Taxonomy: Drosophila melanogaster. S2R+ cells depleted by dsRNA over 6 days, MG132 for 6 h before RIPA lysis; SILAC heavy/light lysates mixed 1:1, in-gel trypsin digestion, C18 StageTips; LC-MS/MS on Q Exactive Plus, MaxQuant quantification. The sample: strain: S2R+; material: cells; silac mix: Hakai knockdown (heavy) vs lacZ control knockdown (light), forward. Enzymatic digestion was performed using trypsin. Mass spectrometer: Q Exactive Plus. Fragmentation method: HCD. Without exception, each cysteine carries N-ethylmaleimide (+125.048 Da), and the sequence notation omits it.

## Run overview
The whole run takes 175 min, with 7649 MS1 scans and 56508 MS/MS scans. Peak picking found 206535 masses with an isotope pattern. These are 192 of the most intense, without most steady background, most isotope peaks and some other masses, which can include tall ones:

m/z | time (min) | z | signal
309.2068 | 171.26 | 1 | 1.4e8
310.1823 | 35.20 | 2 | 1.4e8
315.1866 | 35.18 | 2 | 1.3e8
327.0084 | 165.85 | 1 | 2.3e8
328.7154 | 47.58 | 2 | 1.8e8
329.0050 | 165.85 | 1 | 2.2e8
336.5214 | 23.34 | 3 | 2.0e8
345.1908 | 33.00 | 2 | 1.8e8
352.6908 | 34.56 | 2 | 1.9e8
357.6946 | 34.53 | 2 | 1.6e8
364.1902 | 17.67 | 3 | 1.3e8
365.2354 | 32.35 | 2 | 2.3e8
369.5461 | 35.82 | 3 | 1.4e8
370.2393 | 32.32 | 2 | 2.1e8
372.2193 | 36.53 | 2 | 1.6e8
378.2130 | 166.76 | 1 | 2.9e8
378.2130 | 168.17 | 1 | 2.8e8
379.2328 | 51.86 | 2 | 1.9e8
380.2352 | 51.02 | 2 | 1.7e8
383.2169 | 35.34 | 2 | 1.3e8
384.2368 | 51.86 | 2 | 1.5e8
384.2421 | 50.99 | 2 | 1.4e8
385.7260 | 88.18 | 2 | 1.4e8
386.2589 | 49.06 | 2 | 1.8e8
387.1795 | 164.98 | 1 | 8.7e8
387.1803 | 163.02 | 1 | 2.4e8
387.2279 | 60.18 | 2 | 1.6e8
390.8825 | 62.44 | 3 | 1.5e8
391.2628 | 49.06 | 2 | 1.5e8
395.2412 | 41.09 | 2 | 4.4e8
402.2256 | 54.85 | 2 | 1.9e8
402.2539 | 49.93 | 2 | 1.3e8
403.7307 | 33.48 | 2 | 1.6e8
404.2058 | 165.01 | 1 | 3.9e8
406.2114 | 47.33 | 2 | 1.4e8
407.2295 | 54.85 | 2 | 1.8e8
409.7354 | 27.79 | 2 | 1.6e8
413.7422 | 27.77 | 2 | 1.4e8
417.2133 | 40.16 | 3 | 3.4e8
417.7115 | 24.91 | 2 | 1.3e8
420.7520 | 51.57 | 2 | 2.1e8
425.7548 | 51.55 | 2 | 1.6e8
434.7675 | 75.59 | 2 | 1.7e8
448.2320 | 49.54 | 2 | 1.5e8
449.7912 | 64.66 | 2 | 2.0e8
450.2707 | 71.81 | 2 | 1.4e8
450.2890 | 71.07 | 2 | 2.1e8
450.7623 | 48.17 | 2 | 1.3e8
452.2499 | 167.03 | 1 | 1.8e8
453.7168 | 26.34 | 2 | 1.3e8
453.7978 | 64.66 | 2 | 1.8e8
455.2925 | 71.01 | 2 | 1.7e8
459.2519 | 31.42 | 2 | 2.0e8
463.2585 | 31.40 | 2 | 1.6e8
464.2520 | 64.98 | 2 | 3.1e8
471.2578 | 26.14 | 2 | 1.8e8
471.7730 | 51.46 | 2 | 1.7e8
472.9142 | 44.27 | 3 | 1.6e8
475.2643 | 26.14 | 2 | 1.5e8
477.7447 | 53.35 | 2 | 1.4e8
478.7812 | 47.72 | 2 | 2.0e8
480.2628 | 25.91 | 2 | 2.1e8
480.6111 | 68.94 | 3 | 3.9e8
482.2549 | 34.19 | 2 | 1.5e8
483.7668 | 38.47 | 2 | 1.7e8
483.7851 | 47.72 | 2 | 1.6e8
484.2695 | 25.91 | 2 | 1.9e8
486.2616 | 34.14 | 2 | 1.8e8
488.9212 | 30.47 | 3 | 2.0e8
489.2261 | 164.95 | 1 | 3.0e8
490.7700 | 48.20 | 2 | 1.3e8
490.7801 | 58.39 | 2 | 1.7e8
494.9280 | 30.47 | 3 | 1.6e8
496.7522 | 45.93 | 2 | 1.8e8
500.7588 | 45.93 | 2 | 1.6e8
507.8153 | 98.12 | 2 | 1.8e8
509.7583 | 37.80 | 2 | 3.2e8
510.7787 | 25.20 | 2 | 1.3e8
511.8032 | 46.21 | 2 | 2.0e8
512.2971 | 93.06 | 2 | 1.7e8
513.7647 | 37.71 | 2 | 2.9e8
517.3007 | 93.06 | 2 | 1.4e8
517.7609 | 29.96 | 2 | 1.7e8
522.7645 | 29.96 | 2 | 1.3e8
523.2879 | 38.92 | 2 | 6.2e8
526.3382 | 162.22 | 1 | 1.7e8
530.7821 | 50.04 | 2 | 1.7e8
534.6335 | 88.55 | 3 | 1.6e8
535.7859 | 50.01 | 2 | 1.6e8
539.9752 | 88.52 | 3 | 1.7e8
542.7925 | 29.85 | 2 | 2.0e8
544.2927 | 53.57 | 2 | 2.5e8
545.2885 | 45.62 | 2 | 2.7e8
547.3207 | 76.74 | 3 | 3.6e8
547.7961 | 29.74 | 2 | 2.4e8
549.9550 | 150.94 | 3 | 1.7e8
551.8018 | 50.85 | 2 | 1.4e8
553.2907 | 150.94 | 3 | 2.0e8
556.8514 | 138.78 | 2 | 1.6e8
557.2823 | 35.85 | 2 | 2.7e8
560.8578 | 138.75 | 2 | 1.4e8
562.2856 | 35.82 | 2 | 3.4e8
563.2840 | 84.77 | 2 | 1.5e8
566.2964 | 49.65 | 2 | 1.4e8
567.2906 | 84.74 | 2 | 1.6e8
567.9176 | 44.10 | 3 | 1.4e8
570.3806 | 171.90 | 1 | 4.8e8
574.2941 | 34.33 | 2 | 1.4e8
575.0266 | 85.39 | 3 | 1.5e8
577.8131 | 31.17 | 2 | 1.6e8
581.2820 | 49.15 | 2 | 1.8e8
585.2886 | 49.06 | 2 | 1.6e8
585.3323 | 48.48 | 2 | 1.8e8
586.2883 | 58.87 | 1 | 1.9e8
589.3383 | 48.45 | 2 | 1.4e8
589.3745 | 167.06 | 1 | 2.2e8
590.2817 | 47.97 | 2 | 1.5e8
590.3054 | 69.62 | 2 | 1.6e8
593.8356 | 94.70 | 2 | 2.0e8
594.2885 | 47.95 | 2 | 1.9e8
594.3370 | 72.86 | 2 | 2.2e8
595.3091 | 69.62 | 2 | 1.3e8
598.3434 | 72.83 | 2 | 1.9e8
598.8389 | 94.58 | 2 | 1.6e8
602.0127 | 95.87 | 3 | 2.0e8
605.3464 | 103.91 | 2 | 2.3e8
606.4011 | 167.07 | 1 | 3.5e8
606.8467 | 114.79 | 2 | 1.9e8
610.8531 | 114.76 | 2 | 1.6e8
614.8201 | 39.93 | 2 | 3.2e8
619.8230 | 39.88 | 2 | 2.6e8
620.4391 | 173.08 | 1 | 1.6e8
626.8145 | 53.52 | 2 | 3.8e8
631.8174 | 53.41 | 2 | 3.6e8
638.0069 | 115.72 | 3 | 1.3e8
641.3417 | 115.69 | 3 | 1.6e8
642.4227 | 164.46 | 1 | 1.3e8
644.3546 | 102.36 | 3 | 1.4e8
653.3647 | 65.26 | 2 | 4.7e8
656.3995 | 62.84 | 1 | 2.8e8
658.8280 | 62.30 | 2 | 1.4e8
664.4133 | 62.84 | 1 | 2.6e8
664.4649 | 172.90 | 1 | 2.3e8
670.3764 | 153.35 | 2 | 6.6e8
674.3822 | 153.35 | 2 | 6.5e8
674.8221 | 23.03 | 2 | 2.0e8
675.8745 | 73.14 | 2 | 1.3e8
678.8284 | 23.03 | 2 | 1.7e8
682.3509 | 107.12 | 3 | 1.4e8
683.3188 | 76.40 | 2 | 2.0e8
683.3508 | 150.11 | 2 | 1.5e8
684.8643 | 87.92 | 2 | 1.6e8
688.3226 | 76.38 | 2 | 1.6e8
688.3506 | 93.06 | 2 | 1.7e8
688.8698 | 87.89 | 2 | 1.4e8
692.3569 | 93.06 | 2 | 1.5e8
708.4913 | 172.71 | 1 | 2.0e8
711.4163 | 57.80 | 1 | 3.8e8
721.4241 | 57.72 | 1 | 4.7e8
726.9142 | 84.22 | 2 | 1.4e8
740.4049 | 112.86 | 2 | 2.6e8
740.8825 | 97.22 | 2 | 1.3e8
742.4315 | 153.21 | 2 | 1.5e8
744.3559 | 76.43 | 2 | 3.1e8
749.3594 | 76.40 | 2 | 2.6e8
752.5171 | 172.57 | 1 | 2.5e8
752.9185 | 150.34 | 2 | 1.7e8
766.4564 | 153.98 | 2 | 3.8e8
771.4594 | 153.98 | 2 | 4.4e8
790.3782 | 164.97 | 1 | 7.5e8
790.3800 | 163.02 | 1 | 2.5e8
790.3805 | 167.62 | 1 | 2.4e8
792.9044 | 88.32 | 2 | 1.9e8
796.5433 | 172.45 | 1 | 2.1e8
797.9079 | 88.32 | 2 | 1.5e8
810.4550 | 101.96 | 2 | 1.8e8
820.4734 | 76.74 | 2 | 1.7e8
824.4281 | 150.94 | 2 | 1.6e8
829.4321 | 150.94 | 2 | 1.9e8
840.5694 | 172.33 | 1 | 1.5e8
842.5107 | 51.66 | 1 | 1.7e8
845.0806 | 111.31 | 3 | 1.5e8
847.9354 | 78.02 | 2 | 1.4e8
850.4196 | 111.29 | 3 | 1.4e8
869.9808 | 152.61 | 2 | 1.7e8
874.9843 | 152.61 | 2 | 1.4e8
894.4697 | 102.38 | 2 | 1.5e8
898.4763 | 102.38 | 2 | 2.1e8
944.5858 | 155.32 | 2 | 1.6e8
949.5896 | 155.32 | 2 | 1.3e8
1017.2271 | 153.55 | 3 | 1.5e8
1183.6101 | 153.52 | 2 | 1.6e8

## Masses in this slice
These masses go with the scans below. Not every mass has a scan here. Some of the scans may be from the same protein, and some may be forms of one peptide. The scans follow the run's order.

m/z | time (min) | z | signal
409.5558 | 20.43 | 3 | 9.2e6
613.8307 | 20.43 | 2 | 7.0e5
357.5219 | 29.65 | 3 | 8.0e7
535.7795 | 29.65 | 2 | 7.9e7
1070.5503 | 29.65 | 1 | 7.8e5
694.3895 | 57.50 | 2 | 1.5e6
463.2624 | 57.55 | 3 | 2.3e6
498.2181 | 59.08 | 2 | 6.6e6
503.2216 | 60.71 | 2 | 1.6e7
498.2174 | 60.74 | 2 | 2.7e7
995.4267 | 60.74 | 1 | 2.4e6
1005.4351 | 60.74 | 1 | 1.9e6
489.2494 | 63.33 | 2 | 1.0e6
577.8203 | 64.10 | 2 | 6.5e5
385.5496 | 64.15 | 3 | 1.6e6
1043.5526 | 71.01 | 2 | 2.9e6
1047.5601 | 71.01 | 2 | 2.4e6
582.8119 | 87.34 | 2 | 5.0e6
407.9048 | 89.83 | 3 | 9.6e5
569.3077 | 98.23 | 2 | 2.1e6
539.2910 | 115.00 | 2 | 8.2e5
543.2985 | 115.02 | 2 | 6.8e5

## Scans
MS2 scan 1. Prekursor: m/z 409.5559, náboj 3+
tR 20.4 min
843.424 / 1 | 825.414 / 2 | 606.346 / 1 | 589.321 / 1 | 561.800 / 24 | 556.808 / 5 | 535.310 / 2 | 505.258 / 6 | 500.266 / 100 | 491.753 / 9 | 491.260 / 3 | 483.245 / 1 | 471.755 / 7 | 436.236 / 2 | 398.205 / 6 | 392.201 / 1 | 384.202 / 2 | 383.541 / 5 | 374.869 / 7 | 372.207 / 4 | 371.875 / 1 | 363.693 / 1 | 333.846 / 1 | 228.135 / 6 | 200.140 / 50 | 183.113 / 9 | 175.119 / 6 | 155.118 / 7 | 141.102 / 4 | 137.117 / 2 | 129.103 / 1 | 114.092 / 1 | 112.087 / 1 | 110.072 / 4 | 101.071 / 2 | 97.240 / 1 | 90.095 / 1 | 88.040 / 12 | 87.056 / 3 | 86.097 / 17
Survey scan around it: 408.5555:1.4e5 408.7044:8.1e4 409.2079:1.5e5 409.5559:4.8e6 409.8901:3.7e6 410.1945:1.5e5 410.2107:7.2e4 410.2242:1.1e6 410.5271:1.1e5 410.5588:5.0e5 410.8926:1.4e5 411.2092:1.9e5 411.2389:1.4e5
Proposed peptide: NIGAQHAFGRR (99%)
Fragment annotation:
175.119	y1
535.310	y4
606.346	y5
372.207	y6^2
436.236	y7^2
471.755	y8^2
500.266	y9^2
333.846	y9^3
556.808	y10^2
228.135	b2
589.321	y5-NH3
363.693	y6-NH3^2
491.753	y9-NH3^2
87.056	a1
200.140	a2
86.097	Imm-L/I
101.071	Imm-Q
110.072	Imm-H
112.087	Imm-R-NH3

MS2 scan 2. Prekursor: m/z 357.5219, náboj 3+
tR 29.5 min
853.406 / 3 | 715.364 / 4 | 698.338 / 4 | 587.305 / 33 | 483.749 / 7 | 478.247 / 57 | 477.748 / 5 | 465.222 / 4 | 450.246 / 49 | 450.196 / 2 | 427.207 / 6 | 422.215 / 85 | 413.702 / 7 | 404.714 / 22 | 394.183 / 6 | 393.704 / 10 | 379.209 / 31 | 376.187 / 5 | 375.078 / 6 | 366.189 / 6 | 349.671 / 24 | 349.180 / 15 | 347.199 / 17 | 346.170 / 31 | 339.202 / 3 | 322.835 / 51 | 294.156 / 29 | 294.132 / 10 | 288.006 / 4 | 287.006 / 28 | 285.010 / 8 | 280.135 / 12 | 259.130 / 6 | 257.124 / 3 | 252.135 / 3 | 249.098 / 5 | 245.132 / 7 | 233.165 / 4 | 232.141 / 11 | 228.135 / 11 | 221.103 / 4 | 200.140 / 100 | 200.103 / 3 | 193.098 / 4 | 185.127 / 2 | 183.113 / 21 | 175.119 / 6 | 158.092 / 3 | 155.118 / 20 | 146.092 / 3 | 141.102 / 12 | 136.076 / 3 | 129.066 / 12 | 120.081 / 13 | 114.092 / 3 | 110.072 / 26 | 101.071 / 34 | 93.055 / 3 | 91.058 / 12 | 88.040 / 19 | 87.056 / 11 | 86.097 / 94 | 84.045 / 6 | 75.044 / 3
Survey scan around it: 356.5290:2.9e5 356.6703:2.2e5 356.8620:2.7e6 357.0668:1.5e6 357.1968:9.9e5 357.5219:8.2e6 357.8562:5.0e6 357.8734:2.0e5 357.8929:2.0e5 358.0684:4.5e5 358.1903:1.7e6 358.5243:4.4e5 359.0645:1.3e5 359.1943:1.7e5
Against scan 1, the neutral mass is about 156.10 Da lighter. Recurring here: that scan's b2 and y1. Moved by the same mass, divided by the ion's charge: that scan's y4 to 379.209 (y3 here), y5 to 450.246 (y4 here), y6^2 to 294.156 (y5^2 here), y8^2 to 393.704 (y7^2 here), y9^2 to 422.215 (y8^2 here).
Proposed peptide: NIGAQHAFGR (99%)
Fragment annotation:
175.119	y1
232.141	y2
379.209	y3
450.246	y4
587.305	y5
294.156	y5^2
715.364	y6
393.704	y7^2
422.215	y8^2
228.135	b2
158.092	y1-NH3
698.338	y6-NH3
349.671	y6-NH3^2
413.702	y8-NH3^2
87.056	a1
200.140	a2
129.066	int(GA)
200.103	int(AQ)
257.124	int(GAQ)
394.183	int(GAQH)
84.045	Imm-Q-NH3
86.097	Imm-L/I
101.071	Imm-Q
110.072	Imm-H
120.081	Imm-F

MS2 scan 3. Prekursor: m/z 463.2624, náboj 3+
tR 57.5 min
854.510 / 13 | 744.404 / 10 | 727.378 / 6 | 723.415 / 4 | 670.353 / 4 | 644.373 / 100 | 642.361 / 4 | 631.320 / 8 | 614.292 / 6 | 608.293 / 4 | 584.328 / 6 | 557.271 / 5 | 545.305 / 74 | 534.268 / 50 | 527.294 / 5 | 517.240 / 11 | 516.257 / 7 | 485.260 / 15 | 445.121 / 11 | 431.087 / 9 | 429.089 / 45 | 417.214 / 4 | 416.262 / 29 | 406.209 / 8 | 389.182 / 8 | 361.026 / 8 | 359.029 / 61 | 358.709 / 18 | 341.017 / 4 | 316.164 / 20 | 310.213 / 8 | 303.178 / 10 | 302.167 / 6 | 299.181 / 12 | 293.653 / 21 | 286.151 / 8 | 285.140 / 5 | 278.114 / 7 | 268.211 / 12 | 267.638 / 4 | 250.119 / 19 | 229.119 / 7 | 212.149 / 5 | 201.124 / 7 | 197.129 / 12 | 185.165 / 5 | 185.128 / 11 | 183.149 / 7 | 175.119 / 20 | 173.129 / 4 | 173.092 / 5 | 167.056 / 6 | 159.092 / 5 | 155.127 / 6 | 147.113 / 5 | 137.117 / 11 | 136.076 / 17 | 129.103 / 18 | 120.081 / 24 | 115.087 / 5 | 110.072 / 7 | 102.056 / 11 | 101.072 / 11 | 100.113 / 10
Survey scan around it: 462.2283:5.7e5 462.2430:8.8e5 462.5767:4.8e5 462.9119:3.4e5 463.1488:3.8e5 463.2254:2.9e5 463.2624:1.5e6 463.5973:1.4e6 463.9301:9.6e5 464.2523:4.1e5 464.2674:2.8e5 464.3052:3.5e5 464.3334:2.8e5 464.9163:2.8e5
Proposed peptide: NYKQPLVELQR (99%)
Fragment annotation:
175.119	y1
303.178	y2
416.262	y3
545.305	y4
644.373	y5
854.510	y7
278.114	b2
406.209	b3
534.268	b4
267.638	b4^2
631.320	b5
316.164	b5^2
744.404	b6
286.151	y2-NH3
527.294	y4-H2O
389.182	b3-NH3
516.257	b4-H2O
517.240	b4-NH3
614.292	b5-NH3
727.378	b6-NH3
250.119	a2
201.124	int(VE-CO)
229.119	int(VE)
310.213	int(PLV)
101.072	Imm-Q
102.056	Imm-E
136.076	Imm-Y

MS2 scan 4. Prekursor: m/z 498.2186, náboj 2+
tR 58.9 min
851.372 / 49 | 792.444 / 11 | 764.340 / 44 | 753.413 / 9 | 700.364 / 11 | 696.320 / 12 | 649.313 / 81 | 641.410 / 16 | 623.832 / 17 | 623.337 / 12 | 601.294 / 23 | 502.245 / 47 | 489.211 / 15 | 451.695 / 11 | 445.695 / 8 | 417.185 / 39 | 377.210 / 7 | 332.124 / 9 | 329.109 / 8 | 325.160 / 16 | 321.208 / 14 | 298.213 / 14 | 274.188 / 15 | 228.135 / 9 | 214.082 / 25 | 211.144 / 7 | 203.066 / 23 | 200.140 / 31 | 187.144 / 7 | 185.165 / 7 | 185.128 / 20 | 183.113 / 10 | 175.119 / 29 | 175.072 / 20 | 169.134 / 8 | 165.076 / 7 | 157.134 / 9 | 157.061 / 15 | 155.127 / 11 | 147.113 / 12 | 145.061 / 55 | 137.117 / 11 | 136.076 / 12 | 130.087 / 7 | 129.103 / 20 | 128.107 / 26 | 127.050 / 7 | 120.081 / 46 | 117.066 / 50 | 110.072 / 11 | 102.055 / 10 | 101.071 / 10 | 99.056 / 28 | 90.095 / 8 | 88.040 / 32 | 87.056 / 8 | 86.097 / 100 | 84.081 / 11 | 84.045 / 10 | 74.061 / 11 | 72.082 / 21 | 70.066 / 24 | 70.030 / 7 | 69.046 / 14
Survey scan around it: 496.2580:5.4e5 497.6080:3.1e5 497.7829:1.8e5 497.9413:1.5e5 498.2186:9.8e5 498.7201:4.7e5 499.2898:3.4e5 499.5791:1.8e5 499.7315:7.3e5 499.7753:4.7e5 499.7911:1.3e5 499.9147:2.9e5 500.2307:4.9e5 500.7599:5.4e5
Proposed peptide: GSSDFCVR (99%)
Fragment annotation:
175.119	y1
274.188	y2
502.245	y3
649.313	y4
325.160	y4^2
764.340	y5
851.372	y6
145.061	b2
417.185	y6-H2O^2
127.050	b2-H2O
214.082	b3-H2O
329.109	b4-H2O
117.066	a2
489.211	precursor-H2O^2
157.061	int(SS-H2O)
175.072	int(SS)
203.066	int(SD)
72.082	Imm-V
88.040	Imm-D
120.081	Imm-F

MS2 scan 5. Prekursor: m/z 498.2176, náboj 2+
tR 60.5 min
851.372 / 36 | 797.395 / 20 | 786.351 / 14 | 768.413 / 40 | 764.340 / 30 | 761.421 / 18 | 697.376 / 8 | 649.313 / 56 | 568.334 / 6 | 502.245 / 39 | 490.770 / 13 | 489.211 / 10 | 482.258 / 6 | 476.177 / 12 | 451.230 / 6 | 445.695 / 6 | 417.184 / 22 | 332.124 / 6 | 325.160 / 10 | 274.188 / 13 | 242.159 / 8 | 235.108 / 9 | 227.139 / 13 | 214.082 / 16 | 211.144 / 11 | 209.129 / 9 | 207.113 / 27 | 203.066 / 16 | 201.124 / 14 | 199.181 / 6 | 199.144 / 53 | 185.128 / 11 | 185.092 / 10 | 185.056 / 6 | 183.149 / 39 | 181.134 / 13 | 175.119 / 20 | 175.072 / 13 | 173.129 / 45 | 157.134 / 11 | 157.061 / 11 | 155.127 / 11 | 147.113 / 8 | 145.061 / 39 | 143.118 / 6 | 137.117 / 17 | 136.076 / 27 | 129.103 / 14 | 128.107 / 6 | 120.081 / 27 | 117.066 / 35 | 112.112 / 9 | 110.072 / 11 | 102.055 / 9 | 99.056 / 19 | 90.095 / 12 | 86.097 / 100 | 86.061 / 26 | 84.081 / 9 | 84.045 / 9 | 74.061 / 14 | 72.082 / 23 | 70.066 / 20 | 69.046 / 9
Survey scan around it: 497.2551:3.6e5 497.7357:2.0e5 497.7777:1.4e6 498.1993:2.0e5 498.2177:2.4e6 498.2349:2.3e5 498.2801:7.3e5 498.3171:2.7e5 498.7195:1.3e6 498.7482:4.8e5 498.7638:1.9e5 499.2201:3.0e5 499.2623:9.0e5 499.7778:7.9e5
The same precursor as scan 4, but 2 min later. Shared peaks include that scan's b2, y1, y2, y3, y4, y4^2, y5 and y6.
Proposed peptide: GSSDFCVR (99%)
Fragment annotation:
175.119	y1
274.188	y2
502.245	y3
649.313	y4
325.160	y4^2
764.340	y5
851.372	y6
145.061	b2
417.184	y6-H2O^2
214.082	b3-H2O
476.177	b5-H2O
117.066	a2
489.211	precursor-H2O^2
72.082	Imm-V
120.081	Imm-F

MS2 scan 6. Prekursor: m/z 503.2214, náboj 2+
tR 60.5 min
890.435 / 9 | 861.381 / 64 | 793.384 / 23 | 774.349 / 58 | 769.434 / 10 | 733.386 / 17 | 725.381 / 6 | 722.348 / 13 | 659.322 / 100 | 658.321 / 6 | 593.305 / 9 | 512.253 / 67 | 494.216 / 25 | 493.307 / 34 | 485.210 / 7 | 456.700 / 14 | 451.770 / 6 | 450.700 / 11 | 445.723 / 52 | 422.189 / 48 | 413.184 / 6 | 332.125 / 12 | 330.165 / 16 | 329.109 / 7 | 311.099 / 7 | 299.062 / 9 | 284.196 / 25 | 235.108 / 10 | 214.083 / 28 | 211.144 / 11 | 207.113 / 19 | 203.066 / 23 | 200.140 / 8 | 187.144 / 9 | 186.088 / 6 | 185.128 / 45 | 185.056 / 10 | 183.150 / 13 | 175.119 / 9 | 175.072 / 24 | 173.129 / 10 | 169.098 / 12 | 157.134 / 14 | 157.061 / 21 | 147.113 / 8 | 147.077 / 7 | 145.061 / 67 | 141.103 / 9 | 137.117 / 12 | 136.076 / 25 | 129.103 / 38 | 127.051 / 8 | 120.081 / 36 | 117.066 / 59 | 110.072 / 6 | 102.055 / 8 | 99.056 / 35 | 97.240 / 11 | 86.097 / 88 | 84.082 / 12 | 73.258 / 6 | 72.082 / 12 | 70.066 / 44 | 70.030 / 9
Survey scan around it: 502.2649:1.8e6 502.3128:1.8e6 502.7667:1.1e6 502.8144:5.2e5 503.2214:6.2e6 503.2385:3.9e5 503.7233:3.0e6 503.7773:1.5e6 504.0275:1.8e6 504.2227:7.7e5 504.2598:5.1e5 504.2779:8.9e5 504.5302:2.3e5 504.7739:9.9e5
Against scan 4, the neutral mass is about 10.01 Da heavier. Shared peaks include scan 4's b2. Shifted by that mass, divided by the ion's charge: that scan's y1 to 185.128, y2 to 284.196, y3 to 512.253, y4 to 659.322, y4^2 to 330.165.
Proposed peptide: GSSDFCVR(+10.01) (99%)
Fragment annotation:
185.128	y1
284.196	y2
512.253	y3
659.322	y4
330.165	y4^2
774.349	y5
861.381	y6
145.061	b2
422.189	y6-H2O^2
127.051	b2-H2O
214.083	b3-H2O
329.109	b4-H2O
117.066	a2
494.216	precursor-H2O^2
147.077	int(SS-CO)
157.061	int(SS-H2O)
175.072	int(SS)
185.056	int(SD-H2O)
203.066	int(SD)
72.082	Imm-V
120.081	Imm-F

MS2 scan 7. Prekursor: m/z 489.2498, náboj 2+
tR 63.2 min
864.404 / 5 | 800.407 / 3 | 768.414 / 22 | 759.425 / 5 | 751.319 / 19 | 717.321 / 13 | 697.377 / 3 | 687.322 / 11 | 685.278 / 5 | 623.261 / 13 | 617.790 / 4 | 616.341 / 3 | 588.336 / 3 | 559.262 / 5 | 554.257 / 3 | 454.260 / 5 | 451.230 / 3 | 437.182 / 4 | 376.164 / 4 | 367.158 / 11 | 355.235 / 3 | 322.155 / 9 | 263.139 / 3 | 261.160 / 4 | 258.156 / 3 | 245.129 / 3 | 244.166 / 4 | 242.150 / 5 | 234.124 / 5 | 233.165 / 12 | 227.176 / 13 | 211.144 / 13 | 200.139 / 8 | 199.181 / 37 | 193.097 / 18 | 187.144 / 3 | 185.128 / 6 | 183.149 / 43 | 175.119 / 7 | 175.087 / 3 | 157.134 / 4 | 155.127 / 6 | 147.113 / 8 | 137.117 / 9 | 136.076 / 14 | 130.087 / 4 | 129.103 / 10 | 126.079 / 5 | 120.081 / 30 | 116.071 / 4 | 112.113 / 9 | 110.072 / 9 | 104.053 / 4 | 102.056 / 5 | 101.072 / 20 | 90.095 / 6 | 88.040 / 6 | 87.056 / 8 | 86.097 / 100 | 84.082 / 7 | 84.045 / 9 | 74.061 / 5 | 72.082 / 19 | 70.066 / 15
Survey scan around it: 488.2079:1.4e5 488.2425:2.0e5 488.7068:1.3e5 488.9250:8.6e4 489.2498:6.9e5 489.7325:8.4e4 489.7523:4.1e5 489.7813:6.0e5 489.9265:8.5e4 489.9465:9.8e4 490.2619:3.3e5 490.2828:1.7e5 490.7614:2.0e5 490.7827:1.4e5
Proposed peptide: ILQWDM(+15.99)R (99%)
Fragment annotation:
175.119	y1
322.155	y2
437.182	y3
623.261	y4
751.319	y5
376.164	y5^2
864.404	y6
227.176	b2
355.235	b3
258.156	y2-CH4SO
559.262	y4-CH4SO
687.322	y5-CH4SO
367.158	y5-H2O^2
800.407	y6-CH4SO
199.181	a2
84.045	Imm-Q-NH3
86.097	Imm-L/I
88.040	Imm-D
101.072	Imm-Q
104.053	Imm-M

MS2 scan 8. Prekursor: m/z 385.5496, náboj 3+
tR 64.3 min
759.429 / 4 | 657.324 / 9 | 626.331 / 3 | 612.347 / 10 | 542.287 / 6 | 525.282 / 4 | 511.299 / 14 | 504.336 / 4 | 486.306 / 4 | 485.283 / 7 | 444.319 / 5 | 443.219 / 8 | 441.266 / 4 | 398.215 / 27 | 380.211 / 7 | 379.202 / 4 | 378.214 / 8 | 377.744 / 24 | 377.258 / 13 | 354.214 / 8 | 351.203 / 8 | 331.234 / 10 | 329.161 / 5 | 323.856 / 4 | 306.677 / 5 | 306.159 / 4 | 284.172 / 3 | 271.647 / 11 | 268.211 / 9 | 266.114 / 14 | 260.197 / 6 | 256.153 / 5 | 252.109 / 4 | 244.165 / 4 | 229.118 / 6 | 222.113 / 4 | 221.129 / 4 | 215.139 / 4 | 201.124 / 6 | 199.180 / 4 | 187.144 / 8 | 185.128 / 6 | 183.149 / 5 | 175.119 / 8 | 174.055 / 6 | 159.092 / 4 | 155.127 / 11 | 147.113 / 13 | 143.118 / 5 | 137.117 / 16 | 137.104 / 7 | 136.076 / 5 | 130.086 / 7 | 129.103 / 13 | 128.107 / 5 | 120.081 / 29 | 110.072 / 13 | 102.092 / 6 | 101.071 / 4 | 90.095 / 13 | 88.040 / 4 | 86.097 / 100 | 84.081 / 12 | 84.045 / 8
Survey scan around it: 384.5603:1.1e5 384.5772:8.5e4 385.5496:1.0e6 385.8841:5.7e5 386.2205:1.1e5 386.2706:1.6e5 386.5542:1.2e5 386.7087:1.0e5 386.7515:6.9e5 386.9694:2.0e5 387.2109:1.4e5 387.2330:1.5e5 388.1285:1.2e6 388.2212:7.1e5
Proposed peptide: QGPLFTLGGHK (99%)
Fragment annotation:
147.113	y1
284.172	y2
398.215	y4
511.299	y5
256.153	y5^2
612.347	y6
306.677	y6^2
380.211	y7^2
485.283	y9^2
323.856	y9^3
129.103	y1-H2O
130.086	y1-NH3
266.114	b3-NH3
378.214	b4-H2O
379.202	b4-NH3
525.282	b5-H2O
626.331	b6-H2O
101.071	a1
187.144	int(TL-CO)
215.139	int(TL)
252.109	int(GGH)
84.045	Imm-Q-NH3
84.081	Imm-K-NH3
86.097	Imm-L/I
110.072	Imm-H
120.081	Imm-F

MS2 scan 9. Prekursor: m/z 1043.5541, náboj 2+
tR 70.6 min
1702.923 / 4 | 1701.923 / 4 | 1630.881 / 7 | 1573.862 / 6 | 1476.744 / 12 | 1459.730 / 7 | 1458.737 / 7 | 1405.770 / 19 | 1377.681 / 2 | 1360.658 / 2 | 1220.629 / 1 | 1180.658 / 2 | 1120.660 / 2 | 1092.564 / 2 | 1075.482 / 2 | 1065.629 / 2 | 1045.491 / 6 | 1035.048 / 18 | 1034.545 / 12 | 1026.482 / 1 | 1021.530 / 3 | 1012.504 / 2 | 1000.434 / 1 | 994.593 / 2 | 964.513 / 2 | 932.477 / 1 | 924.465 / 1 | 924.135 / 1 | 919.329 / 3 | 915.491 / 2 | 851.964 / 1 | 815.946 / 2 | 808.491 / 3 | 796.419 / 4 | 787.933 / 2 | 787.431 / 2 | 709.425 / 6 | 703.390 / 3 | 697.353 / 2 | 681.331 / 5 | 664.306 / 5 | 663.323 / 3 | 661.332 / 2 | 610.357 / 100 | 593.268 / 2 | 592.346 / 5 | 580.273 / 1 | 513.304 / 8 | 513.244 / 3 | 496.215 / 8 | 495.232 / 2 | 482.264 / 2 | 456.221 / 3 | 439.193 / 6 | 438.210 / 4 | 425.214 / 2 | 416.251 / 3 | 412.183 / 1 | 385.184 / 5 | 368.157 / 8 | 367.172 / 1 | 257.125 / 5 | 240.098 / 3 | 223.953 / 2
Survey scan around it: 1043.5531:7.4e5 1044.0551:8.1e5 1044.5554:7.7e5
Proposed peptide: QQQAGPAPQDASVVVPPPATK (99%)
Fragment annotation:
416.251	y4
513.304	y5
610.357	y6
709.425	y7
808.491	y8
994.593	y10
1065.629	y11
1180.658	y12
1405.770	y14
703.390	y14^2
1573.862	y16
787.431	y16^2
1630.881	y17
815.946	y17^2
1701.923	y18
915.491	y19^2
257.125	b2
385.184	b3
456.221	b4
513.244	b5
681.331	b7
1377.681	b14
1476.744	b15
592.346	y6-H2O
240.098	b2-NH3
367.172	b3-H2O
368.157	b3-NH3
438.210	b4-H2O
439.193	b4-NH3
495.232	b5-H2O
496.215	b5-NH3
593.268	b6-NH3
663.323	b7-H2O
664.306	b7-NH3
1075.482	b11-NH3
1360.658	b14-NH3
1458.737	b15-H2O
1459.730	b15-NH3
1034.545	precursor-H2O^2
412.183	int(APQD)
580.273	int(PAPQDA)
787.933	y16^2 iso1
1035.048	precursor-H2O^2 iso1
1702.923	y18 iso1

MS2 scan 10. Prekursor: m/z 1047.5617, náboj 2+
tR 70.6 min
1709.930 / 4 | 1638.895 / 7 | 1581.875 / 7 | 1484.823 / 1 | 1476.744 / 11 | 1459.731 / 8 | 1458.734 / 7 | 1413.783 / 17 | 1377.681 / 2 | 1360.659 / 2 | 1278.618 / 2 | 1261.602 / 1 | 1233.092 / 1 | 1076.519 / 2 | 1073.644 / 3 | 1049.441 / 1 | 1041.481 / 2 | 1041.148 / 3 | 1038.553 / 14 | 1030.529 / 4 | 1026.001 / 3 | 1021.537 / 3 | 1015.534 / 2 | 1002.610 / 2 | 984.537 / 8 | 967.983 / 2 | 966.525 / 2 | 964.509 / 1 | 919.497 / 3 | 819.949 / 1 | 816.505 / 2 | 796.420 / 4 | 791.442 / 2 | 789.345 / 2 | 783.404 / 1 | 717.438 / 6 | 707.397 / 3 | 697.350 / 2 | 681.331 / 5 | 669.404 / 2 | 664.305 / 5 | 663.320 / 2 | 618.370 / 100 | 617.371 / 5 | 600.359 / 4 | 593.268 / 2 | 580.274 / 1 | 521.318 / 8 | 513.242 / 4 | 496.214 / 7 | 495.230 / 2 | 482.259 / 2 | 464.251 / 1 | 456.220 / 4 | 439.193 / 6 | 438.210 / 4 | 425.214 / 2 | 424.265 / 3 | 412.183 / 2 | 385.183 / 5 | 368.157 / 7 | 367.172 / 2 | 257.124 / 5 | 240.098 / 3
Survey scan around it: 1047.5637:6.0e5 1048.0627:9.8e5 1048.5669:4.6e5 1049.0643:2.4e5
Compared with scan 9, the neutral mass is about 8.02 Da heavier. Shared peaks include that scan's b2, b3, b4, b5, b7, b14 and b15. Moved by the same mass: scan 9's y4 to 424.265, y5 to 521.318, y6 to 618.370, y7 to 717.438, y8 to 816.505.
Proposed peptide: QQQAGPAPQDASVVVPPPATK(+8.01) (99%)
Fragment annotation:
424.265	y4
521.318	y5
618.370	y6
717.438	y7
816.505	y8
1002.610	y10
1073.644	y11
1413.783	y14
707.397	y14^2
1484.823	y15
1581.875	y16
791.442	y16^2
1638.895	y17
819.949	y17^2
1709.930	y18
919.497	y19^2
257.124	b2
385.183	b3
456.220	b4
513.242	b5
681.331	b7
1278.618	b13
1377.681	b14
1476.744	b15
600.359	y6-H2O
240.098	b2-NH3
367.172	b3-H2O
368.157	b3-NH3
438.210	b4-H2O
439.193	b4-NH3
495.230	b5-H2O
496.214	b5-NH3
593.268	b6-NH3
663.320	b7-H2O
664.305	b7-NH3
1360.659	b14-NH3
1458.734	b15-H2O
1459.731	b15-NH3
1038.553	precursor-H2O^2
412.183	int(APQD)
464.251	int(PPPAT)
580.274	int(PAPQDA)

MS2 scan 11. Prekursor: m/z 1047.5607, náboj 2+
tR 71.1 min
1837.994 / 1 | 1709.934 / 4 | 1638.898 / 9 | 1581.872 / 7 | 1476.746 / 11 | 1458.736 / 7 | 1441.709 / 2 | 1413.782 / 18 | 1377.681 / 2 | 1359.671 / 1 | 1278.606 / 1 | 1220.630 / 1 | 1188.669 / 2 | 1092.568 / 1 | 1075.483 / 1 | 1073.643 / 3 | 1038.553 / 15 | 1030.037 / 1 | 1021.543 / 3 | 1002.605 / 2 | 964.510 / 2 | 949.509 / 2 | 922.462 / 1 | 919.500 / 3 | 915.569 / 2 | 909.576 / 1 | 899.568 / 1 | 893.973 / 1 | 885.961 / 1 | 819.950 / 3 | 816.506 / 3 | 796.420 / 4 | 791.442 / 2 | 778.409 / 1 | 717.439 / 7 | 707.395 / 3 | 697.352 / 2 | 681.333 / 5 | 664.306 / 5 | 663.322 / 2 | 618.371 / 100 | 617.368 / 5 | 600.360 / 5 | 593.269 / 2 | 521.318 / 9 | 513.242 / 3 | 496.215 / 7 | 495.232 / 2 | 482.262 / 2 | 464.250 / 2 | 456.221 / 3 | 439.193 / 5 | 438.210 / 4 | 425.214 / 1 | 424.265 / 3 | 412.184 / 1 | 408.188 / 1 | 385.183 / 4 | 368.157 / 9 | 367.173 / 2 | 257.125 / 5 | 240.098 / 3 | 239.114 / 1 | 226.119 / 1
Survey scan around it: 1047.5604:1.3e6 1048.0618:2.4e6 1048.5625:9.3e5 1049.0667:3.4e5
The same precursor as scan 10 and at about the same time. The peaks in common include scan 10's y14, y14^2, y16, y16^2, y17, y17^2, y18 and y19^2.
Proposed peptide: QQQAGPAPQDASVVVPPPATK(+8.01) (99%)
Fragment annotation:
424.265	y4
521.318	y5
618.371	y6
717.439	y7
816.506	y8
915.569	y9
1002.605	y10
1073.643	y11
1188.669	y12
1413.782	y14
707.395	y14^2
1581.872	y16
791.442	y16^2
1638.898	y17
819.950	y17^2
1709.934	y18
1837.994	y19
919.500	y19^2
257.125	b2
385.183	b3
456.221	b4
513.242	b5
681.333	b7
1278.606	b13
1377.681	b14
1476.746	b15
600.360	y6-H2O
239.114	b2-H2O
240.098	b2-NH3
367.173	b3-H2O
368.157	b3-NH3
438.210	b4-H2O
439.193	b4-NH3
495.232	b5-H2O
496.215	b5-NH3
593.269	b6-NH3
663.322	b7-H2O
664.306	b7-NH3
1075.483	b11-NH3
1359.671	b14-H2O
1458.736	b15-H2O
1038.553	precursor-H2O^2
226.119	int(PQ)
412.184	int(APQD)
464.250	int(PPPAT)

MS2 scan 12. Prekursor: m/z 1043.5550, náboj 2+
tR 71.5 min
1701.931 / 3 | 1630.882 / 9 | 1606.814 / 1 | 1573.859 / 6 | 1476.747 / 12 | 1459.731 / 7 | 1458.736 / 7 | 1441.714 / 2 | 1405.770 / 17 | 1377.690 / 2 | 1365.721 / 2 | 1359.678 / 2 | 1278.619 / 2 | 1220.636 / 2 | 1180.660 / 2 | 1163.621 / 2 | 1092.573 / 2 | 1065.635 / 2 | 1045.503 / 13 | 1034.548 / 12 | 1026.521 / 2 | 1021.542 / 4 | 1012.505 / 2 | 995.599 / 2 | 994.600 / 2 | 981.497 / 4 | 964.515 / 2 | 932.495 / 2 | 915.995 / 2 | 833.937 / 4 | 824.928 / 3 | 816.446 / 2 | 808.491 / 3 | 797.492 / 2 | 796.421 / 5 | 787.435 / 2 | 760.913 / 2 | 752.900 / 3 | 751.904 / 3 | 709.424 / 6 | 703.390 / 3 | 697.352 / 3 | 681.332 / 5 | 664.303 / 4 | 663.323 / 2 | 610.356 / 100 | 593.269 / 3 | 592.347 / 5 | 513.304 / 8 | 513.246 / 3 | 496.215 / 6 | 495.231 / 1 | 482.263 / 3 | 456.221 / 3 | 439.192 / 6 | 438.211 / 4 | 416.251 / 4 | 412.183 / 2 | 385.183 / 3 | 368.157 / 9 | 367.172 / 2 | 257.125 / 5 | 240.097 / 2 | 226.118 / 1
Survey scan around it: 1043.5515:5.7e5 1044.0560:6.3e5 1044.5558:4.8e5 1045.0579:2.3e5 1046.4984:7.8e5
Same precursor as scan 9. Recurring here: that scan's y11, y12, y14, y14^2, y16, y16^2, y17 and y18.
Proposed peptide: QQQAGPAPQDASVVVPPPATK (99%)
Fragment annotation:
416.251	y4
513.304	y5
610.356	y6
709.424	y7
808.491	y8
994.600	y10
1065.635	y11
1180.660	y12
1405.770	y14
703.390	y14^2
1573.859	y16
787.435	y16^2
1630.882	y17
1701.931	y18
257.125	b2
385.183	b3
456.221	b4
513.246	b5
681.332	b7
1278.619	b13
1377.690	b14
1476.747	b15
592.347	y6-H2O
240.097	b2-NH3
367.172	b3-H2O
368.157	b3-NH3
438.211	b4-H2O
439.192	b4-NH3
495.231	b5-H2O
496.215	b5-NH3
593.269	b6-NH3
663.323	b7-H2O
664.303	b7-NH3
1359.678	b14-H2O
1458.736	b15-H2O
1459.731	b15-NH3
1034.548	precursor-H2O^2
226.118	int(PQ)
412.183	int(APQD)
995.599	y10 iso1

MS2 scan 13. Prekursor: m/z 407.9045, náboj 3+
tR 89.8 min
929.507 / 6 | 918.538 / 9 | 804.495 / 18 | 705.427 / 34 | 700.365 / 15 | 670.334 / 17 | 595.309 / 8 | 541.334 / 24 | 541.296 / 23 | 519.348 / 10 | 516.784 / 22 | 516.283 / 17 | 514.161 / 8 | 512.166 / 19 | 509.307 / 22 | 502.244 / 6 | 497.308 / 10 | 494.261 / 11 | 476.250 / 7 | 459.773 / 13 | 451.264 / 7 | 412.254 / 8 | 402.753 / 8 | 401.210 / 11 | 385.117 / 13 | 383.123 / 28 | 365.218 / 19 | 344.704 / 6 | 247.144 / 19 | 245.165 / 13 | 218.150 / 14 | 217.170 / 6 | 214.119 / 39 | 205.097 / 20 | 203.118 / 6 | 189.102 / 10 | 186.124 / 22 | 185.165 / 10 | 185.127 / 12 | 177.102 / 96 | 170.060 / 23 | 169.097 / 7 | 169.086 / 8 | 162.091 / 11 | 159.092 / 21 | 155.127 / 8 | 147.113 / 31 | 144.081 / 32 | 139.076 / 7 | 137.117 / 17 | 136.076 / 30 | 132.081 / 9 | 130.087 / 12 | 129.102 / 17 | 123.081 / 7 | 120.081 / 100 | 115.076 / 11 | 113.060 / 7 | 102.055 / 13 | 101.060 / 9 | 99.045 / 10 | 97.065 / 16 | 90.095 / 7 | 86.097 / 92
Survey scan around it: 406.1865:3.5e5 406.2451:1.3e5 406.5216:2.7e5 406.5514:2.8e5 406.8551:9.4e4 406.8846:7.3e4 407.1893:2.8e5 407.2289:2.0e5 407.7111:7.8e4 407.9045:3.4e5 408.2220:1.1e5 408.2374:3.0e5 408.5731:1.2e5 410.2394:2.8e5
Proposed peptide: GFVNVWDLK(+8.01)K(+8.01) (99%)
Fragment annotation:
155.127	y1
519.348	y4
705.427	y5
804.495	y6
402.753	y6^2
918.538	y7
459.773	y7^2
509.307	y8^2
205.097	b2
137.117	y1-H2O
344.704	y5-NH3^2
451.264	y7-NH3^2
177.102	a2
86.097	Imm-L/I
120.081	Imm-F
159.092	Imm-W

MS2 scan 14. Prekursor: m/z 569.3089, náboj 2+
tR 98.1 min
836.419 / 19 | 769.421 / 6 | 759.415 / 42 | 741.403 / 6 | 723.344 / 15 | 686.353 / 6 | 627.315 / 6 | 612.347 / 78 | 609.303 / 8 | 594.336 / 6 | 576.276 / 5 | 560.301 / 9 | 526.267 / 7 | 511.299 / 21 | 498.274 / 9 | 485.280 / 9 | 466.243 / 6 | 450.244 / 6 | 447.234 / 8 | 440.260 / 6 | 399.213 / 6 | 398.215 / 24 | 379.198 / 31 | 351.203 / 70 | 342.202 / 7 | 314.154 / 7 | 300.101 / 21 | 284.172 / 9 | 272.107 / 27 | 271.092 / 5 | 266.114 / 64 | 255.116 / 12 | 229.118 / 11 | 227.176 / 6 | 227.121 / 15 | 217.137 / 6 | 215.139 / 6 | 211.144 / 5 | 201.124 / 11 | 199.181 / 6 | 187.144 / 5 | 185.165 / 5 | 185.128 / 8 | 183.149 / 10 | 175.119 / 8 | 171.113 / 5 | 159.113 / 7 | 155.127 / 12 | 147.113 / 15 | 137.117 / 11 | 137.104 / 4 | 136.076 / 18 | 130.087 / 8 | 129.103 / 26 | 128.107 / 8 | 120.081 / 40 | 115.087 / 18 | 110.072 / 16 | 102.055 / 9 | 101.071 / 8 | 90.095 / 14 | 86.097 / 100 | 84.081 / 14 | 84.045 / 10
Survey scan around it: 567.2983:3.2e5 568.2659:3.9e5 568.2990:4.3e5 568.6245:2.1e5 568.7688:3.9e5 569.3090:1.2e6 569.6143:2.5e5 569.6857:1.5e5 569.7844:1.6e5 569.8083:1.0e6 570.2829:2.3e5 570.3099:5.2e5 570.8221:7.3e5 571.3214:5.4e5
Relative to scan 8, this peptide measures about 17.02 Da lighter. Recurring here: scan 8's y1, y2, y4, y5, y6 and y9^2.
Proposed peptide: (-17.03)-QGPLFTLGGHK (99%)
Fragment annotation:
147.113	y1
284.172	y2
398.215	y4
511.299	y5
612.347	y6
759.415	y7
485.280	y9^2
266.114	b3
379.198	b4
526.267	b5
627.315	b6
129.103	y1-H2O
130.087	y1-NH3
594.336	y6-H2O
741.403	y7-H2O
609.303	b6-H2O
84.045	a1
351.203	a4
498.274	a5
560.301	precursor-H2O^2
171.113	int(LG)
183.149	int(PL-CO)
187.144	int(TL-CO)
211.144	int(PL)
215.139	int(TL)
84.081	Imm-K-NH3
86.097	Imm-L/I
101.071	Imm-Q
110.072	Imm-H
120.081	Imm-F

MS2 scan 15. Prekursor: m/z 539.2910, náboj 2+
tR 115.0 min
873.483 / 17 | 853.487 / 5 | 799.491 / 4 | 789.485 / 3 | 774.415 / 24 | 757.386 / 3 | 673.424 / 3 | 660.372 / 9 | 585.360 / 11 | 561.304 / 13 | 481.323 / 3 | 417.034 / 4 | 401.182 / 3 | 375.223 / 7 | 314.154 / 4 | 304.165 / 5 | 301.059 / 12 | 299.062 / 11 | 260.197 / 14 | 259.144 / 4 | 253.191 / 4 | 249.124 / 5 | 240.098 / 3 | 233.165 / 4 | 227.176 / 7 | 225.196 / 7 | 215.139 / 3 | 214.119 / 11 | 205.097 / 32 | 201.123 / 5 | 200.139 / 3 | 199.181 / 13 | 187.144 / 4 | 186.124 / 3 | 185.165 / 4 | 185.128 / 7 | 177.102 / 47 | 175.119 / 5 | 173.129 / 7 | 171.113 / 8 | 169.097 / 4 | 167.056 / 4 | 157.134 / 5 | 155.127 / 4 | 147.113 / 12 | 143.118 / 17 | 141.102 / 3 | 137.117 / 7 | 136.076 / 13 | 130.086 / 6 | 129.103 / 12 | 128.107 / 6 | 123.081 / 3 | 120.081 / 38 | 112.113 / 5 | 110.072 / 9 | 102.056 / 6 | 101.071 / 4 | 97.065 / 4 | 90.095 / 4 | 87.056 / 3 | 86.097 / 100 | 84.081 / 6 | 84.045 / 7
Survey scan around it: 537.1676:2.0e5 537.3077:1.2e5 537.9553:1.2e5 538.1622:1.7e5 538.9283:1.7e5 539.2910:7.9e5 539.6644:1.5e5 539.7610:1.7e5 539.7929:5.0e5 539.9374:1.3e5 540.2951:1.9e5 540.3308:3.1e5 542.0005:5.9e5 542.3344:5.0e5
Relative to scan 13, the neutral mass is about 144.12 Da lighter. Shared peaks include that scan's b2. Moved by the same mass: scan 13's y4 to 375.223 (y3 here), y5 to 561.304 (y4 here), y6 to 660.372 (y5 here), y7 to 774.415 (y6 here).
Proposed peptide: GFVNVWDLK (99%)
Fragment annotation:
147.113	y1
260.197	y2
375.223	y3
561.304	y4
660.372	y5
774.415	y6
873.483	y7
205.097	b2
304.165	b3
129.103	y1-H2O
130.086	y1-NH3
757.386	y6-NH3
401.182	b4-NH3
177.102	a2
186.124	int(VN-CO)
214.119	int(VN)
84.081	Imm-K-NH3
86.097	Imm-L/I
87.056	Imm-N
120.081	Imm-F

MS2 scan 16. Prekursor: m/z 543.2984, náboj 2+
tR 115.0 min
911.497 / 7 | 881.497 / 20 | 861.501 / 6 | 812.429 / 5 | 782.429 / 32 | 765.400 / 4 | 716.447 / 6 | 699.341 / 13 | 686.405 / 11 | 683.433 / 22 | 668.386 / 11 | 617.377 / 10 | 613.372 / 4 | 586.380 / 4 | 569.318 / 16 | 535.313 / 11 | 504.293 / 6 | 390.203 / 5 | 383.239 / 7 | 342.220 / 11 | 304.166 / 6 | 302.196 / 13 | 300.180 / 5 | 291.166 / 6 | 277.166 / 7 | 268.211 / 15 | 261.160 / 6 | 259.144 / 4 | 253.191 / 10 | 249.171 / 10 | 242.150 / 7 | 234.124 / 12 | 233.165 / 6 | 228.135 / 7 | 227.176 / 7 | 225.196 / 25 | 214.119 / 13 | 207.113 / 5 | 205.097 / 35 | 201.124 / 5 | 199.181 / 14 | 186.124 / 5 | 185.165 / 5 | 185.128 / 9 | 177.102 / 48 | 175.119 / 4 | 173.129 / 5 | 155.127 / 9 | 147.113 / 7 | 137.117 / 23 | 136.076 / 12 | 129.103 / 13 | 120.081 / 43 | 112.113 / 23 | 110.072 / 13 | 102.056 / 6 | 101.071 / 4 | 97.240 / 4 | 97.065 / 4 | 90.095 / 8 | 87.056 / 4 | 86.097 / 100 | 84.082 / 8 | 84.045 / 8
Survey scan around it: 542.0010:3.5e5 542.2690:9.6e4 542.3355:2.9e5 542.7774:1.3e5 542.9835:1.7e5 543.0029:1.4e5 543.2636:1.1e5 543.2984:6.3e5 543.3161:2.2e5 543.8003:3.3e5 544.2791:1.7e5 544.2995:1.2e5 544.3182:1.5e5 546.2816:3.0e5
Relative to scan 15, this peptide measures about 8.01 Da heavier. Shared peaks include that scan's b2 and b3. Shifted by that mass: that scan's y1 to 155.127, y2 to 268.211, y3 to 383.239, y4 to 569.318, y5 to 668.386.
Proposed peptide: GFVNVWDLK(+8.01) (99%)
Fragment annotation:
155.127	y1
268.211	y2
383.239	y3
569.318	y4
668.386	y5
782.429	y6
881.497	y7
205.097	b2
304.166	b3
137.117	y1-H2O
765.400	y6-NH3
177.102	a2
186.124	int(VN-CO)
214.119	int(VN)
86.097	Imm-L/I
87.056	Imm-N
120.081	Imm-F

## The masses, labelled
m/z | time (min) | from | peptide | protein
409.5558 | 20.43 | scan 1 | NIGAQHAFGRR | AhcyL1
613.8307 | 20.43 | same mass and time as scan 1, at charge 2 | NIGAQHAFGRR | AhcyL1
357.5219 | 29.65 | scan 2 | NIGAQHAFGR | AhcyL1
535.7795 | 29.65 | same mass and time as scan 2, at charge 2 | NIGAQHAFGR | AhcyL1
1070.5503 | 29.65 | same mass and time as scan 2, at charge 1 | NIGAQHAFGR | AhcyL1
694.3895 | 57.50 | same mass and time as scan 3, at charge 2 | NYKQPLVELQR | WDR79
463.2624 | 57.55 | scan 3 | NYKQPLVELQR | WDR79
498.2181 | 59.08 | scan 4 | GSSDFCVR | AhcyL1
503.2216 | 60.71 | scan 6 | GSSDFCVR(+10.01) | AhcyL1
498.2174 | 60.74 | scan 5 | GSSDFCVR | AhcyL1
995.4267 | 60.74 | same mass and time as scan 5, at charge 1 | GSSDFCVR | AhcyL1
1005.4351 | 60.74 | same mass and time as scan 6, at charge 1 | GSSDFCVR(+10.01) | AhcyL1
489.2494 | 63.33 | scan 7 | ILQWDM(+15.99)R | WDR79
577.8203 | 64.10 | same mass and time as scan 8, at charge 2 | QGPLFTLGGHK | WDR79
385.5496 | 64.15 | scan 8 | QGPLFTLGGHK | WDR79
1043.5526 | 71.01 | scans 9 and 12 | QQQAGPAPQDASVVVPPPATK | AhcyL1
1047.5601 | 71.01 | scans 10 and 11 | QQQAGPAPQDASVVVPPPATK(+8.01) | AhcyL1
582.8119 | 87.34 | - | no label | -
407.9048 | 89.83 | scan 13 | GFVNVWDLK(+8.01)K(+8.01) | WDR79
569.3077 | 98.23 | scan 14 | (-17.03)-QGPLFTLGGHK | WDR79
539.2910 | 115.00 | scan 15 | GFVNVWDLK | WDR79
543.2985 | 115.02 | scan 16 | GFVNVWDLK(+8.01) | WDR79

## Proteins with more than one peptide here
- Scans 1, 2, 4, 5, 6, 9, 10, 11 and 12: 4 peptides of Adenosylhomocysteinase-like 1 (AhcyL1, Q9VZX9). These scans cover residues 20-40 and 91-109 of its 521 residues.
- Scans 3, 7, 8, 13, 14, 15 and 16: 5 peptides of Telomerase Cajal body protein 1 homolog (WDR79, Q6NL34). These scans cover residues 370-380, 408-425 and 451-460 of its 543 residues.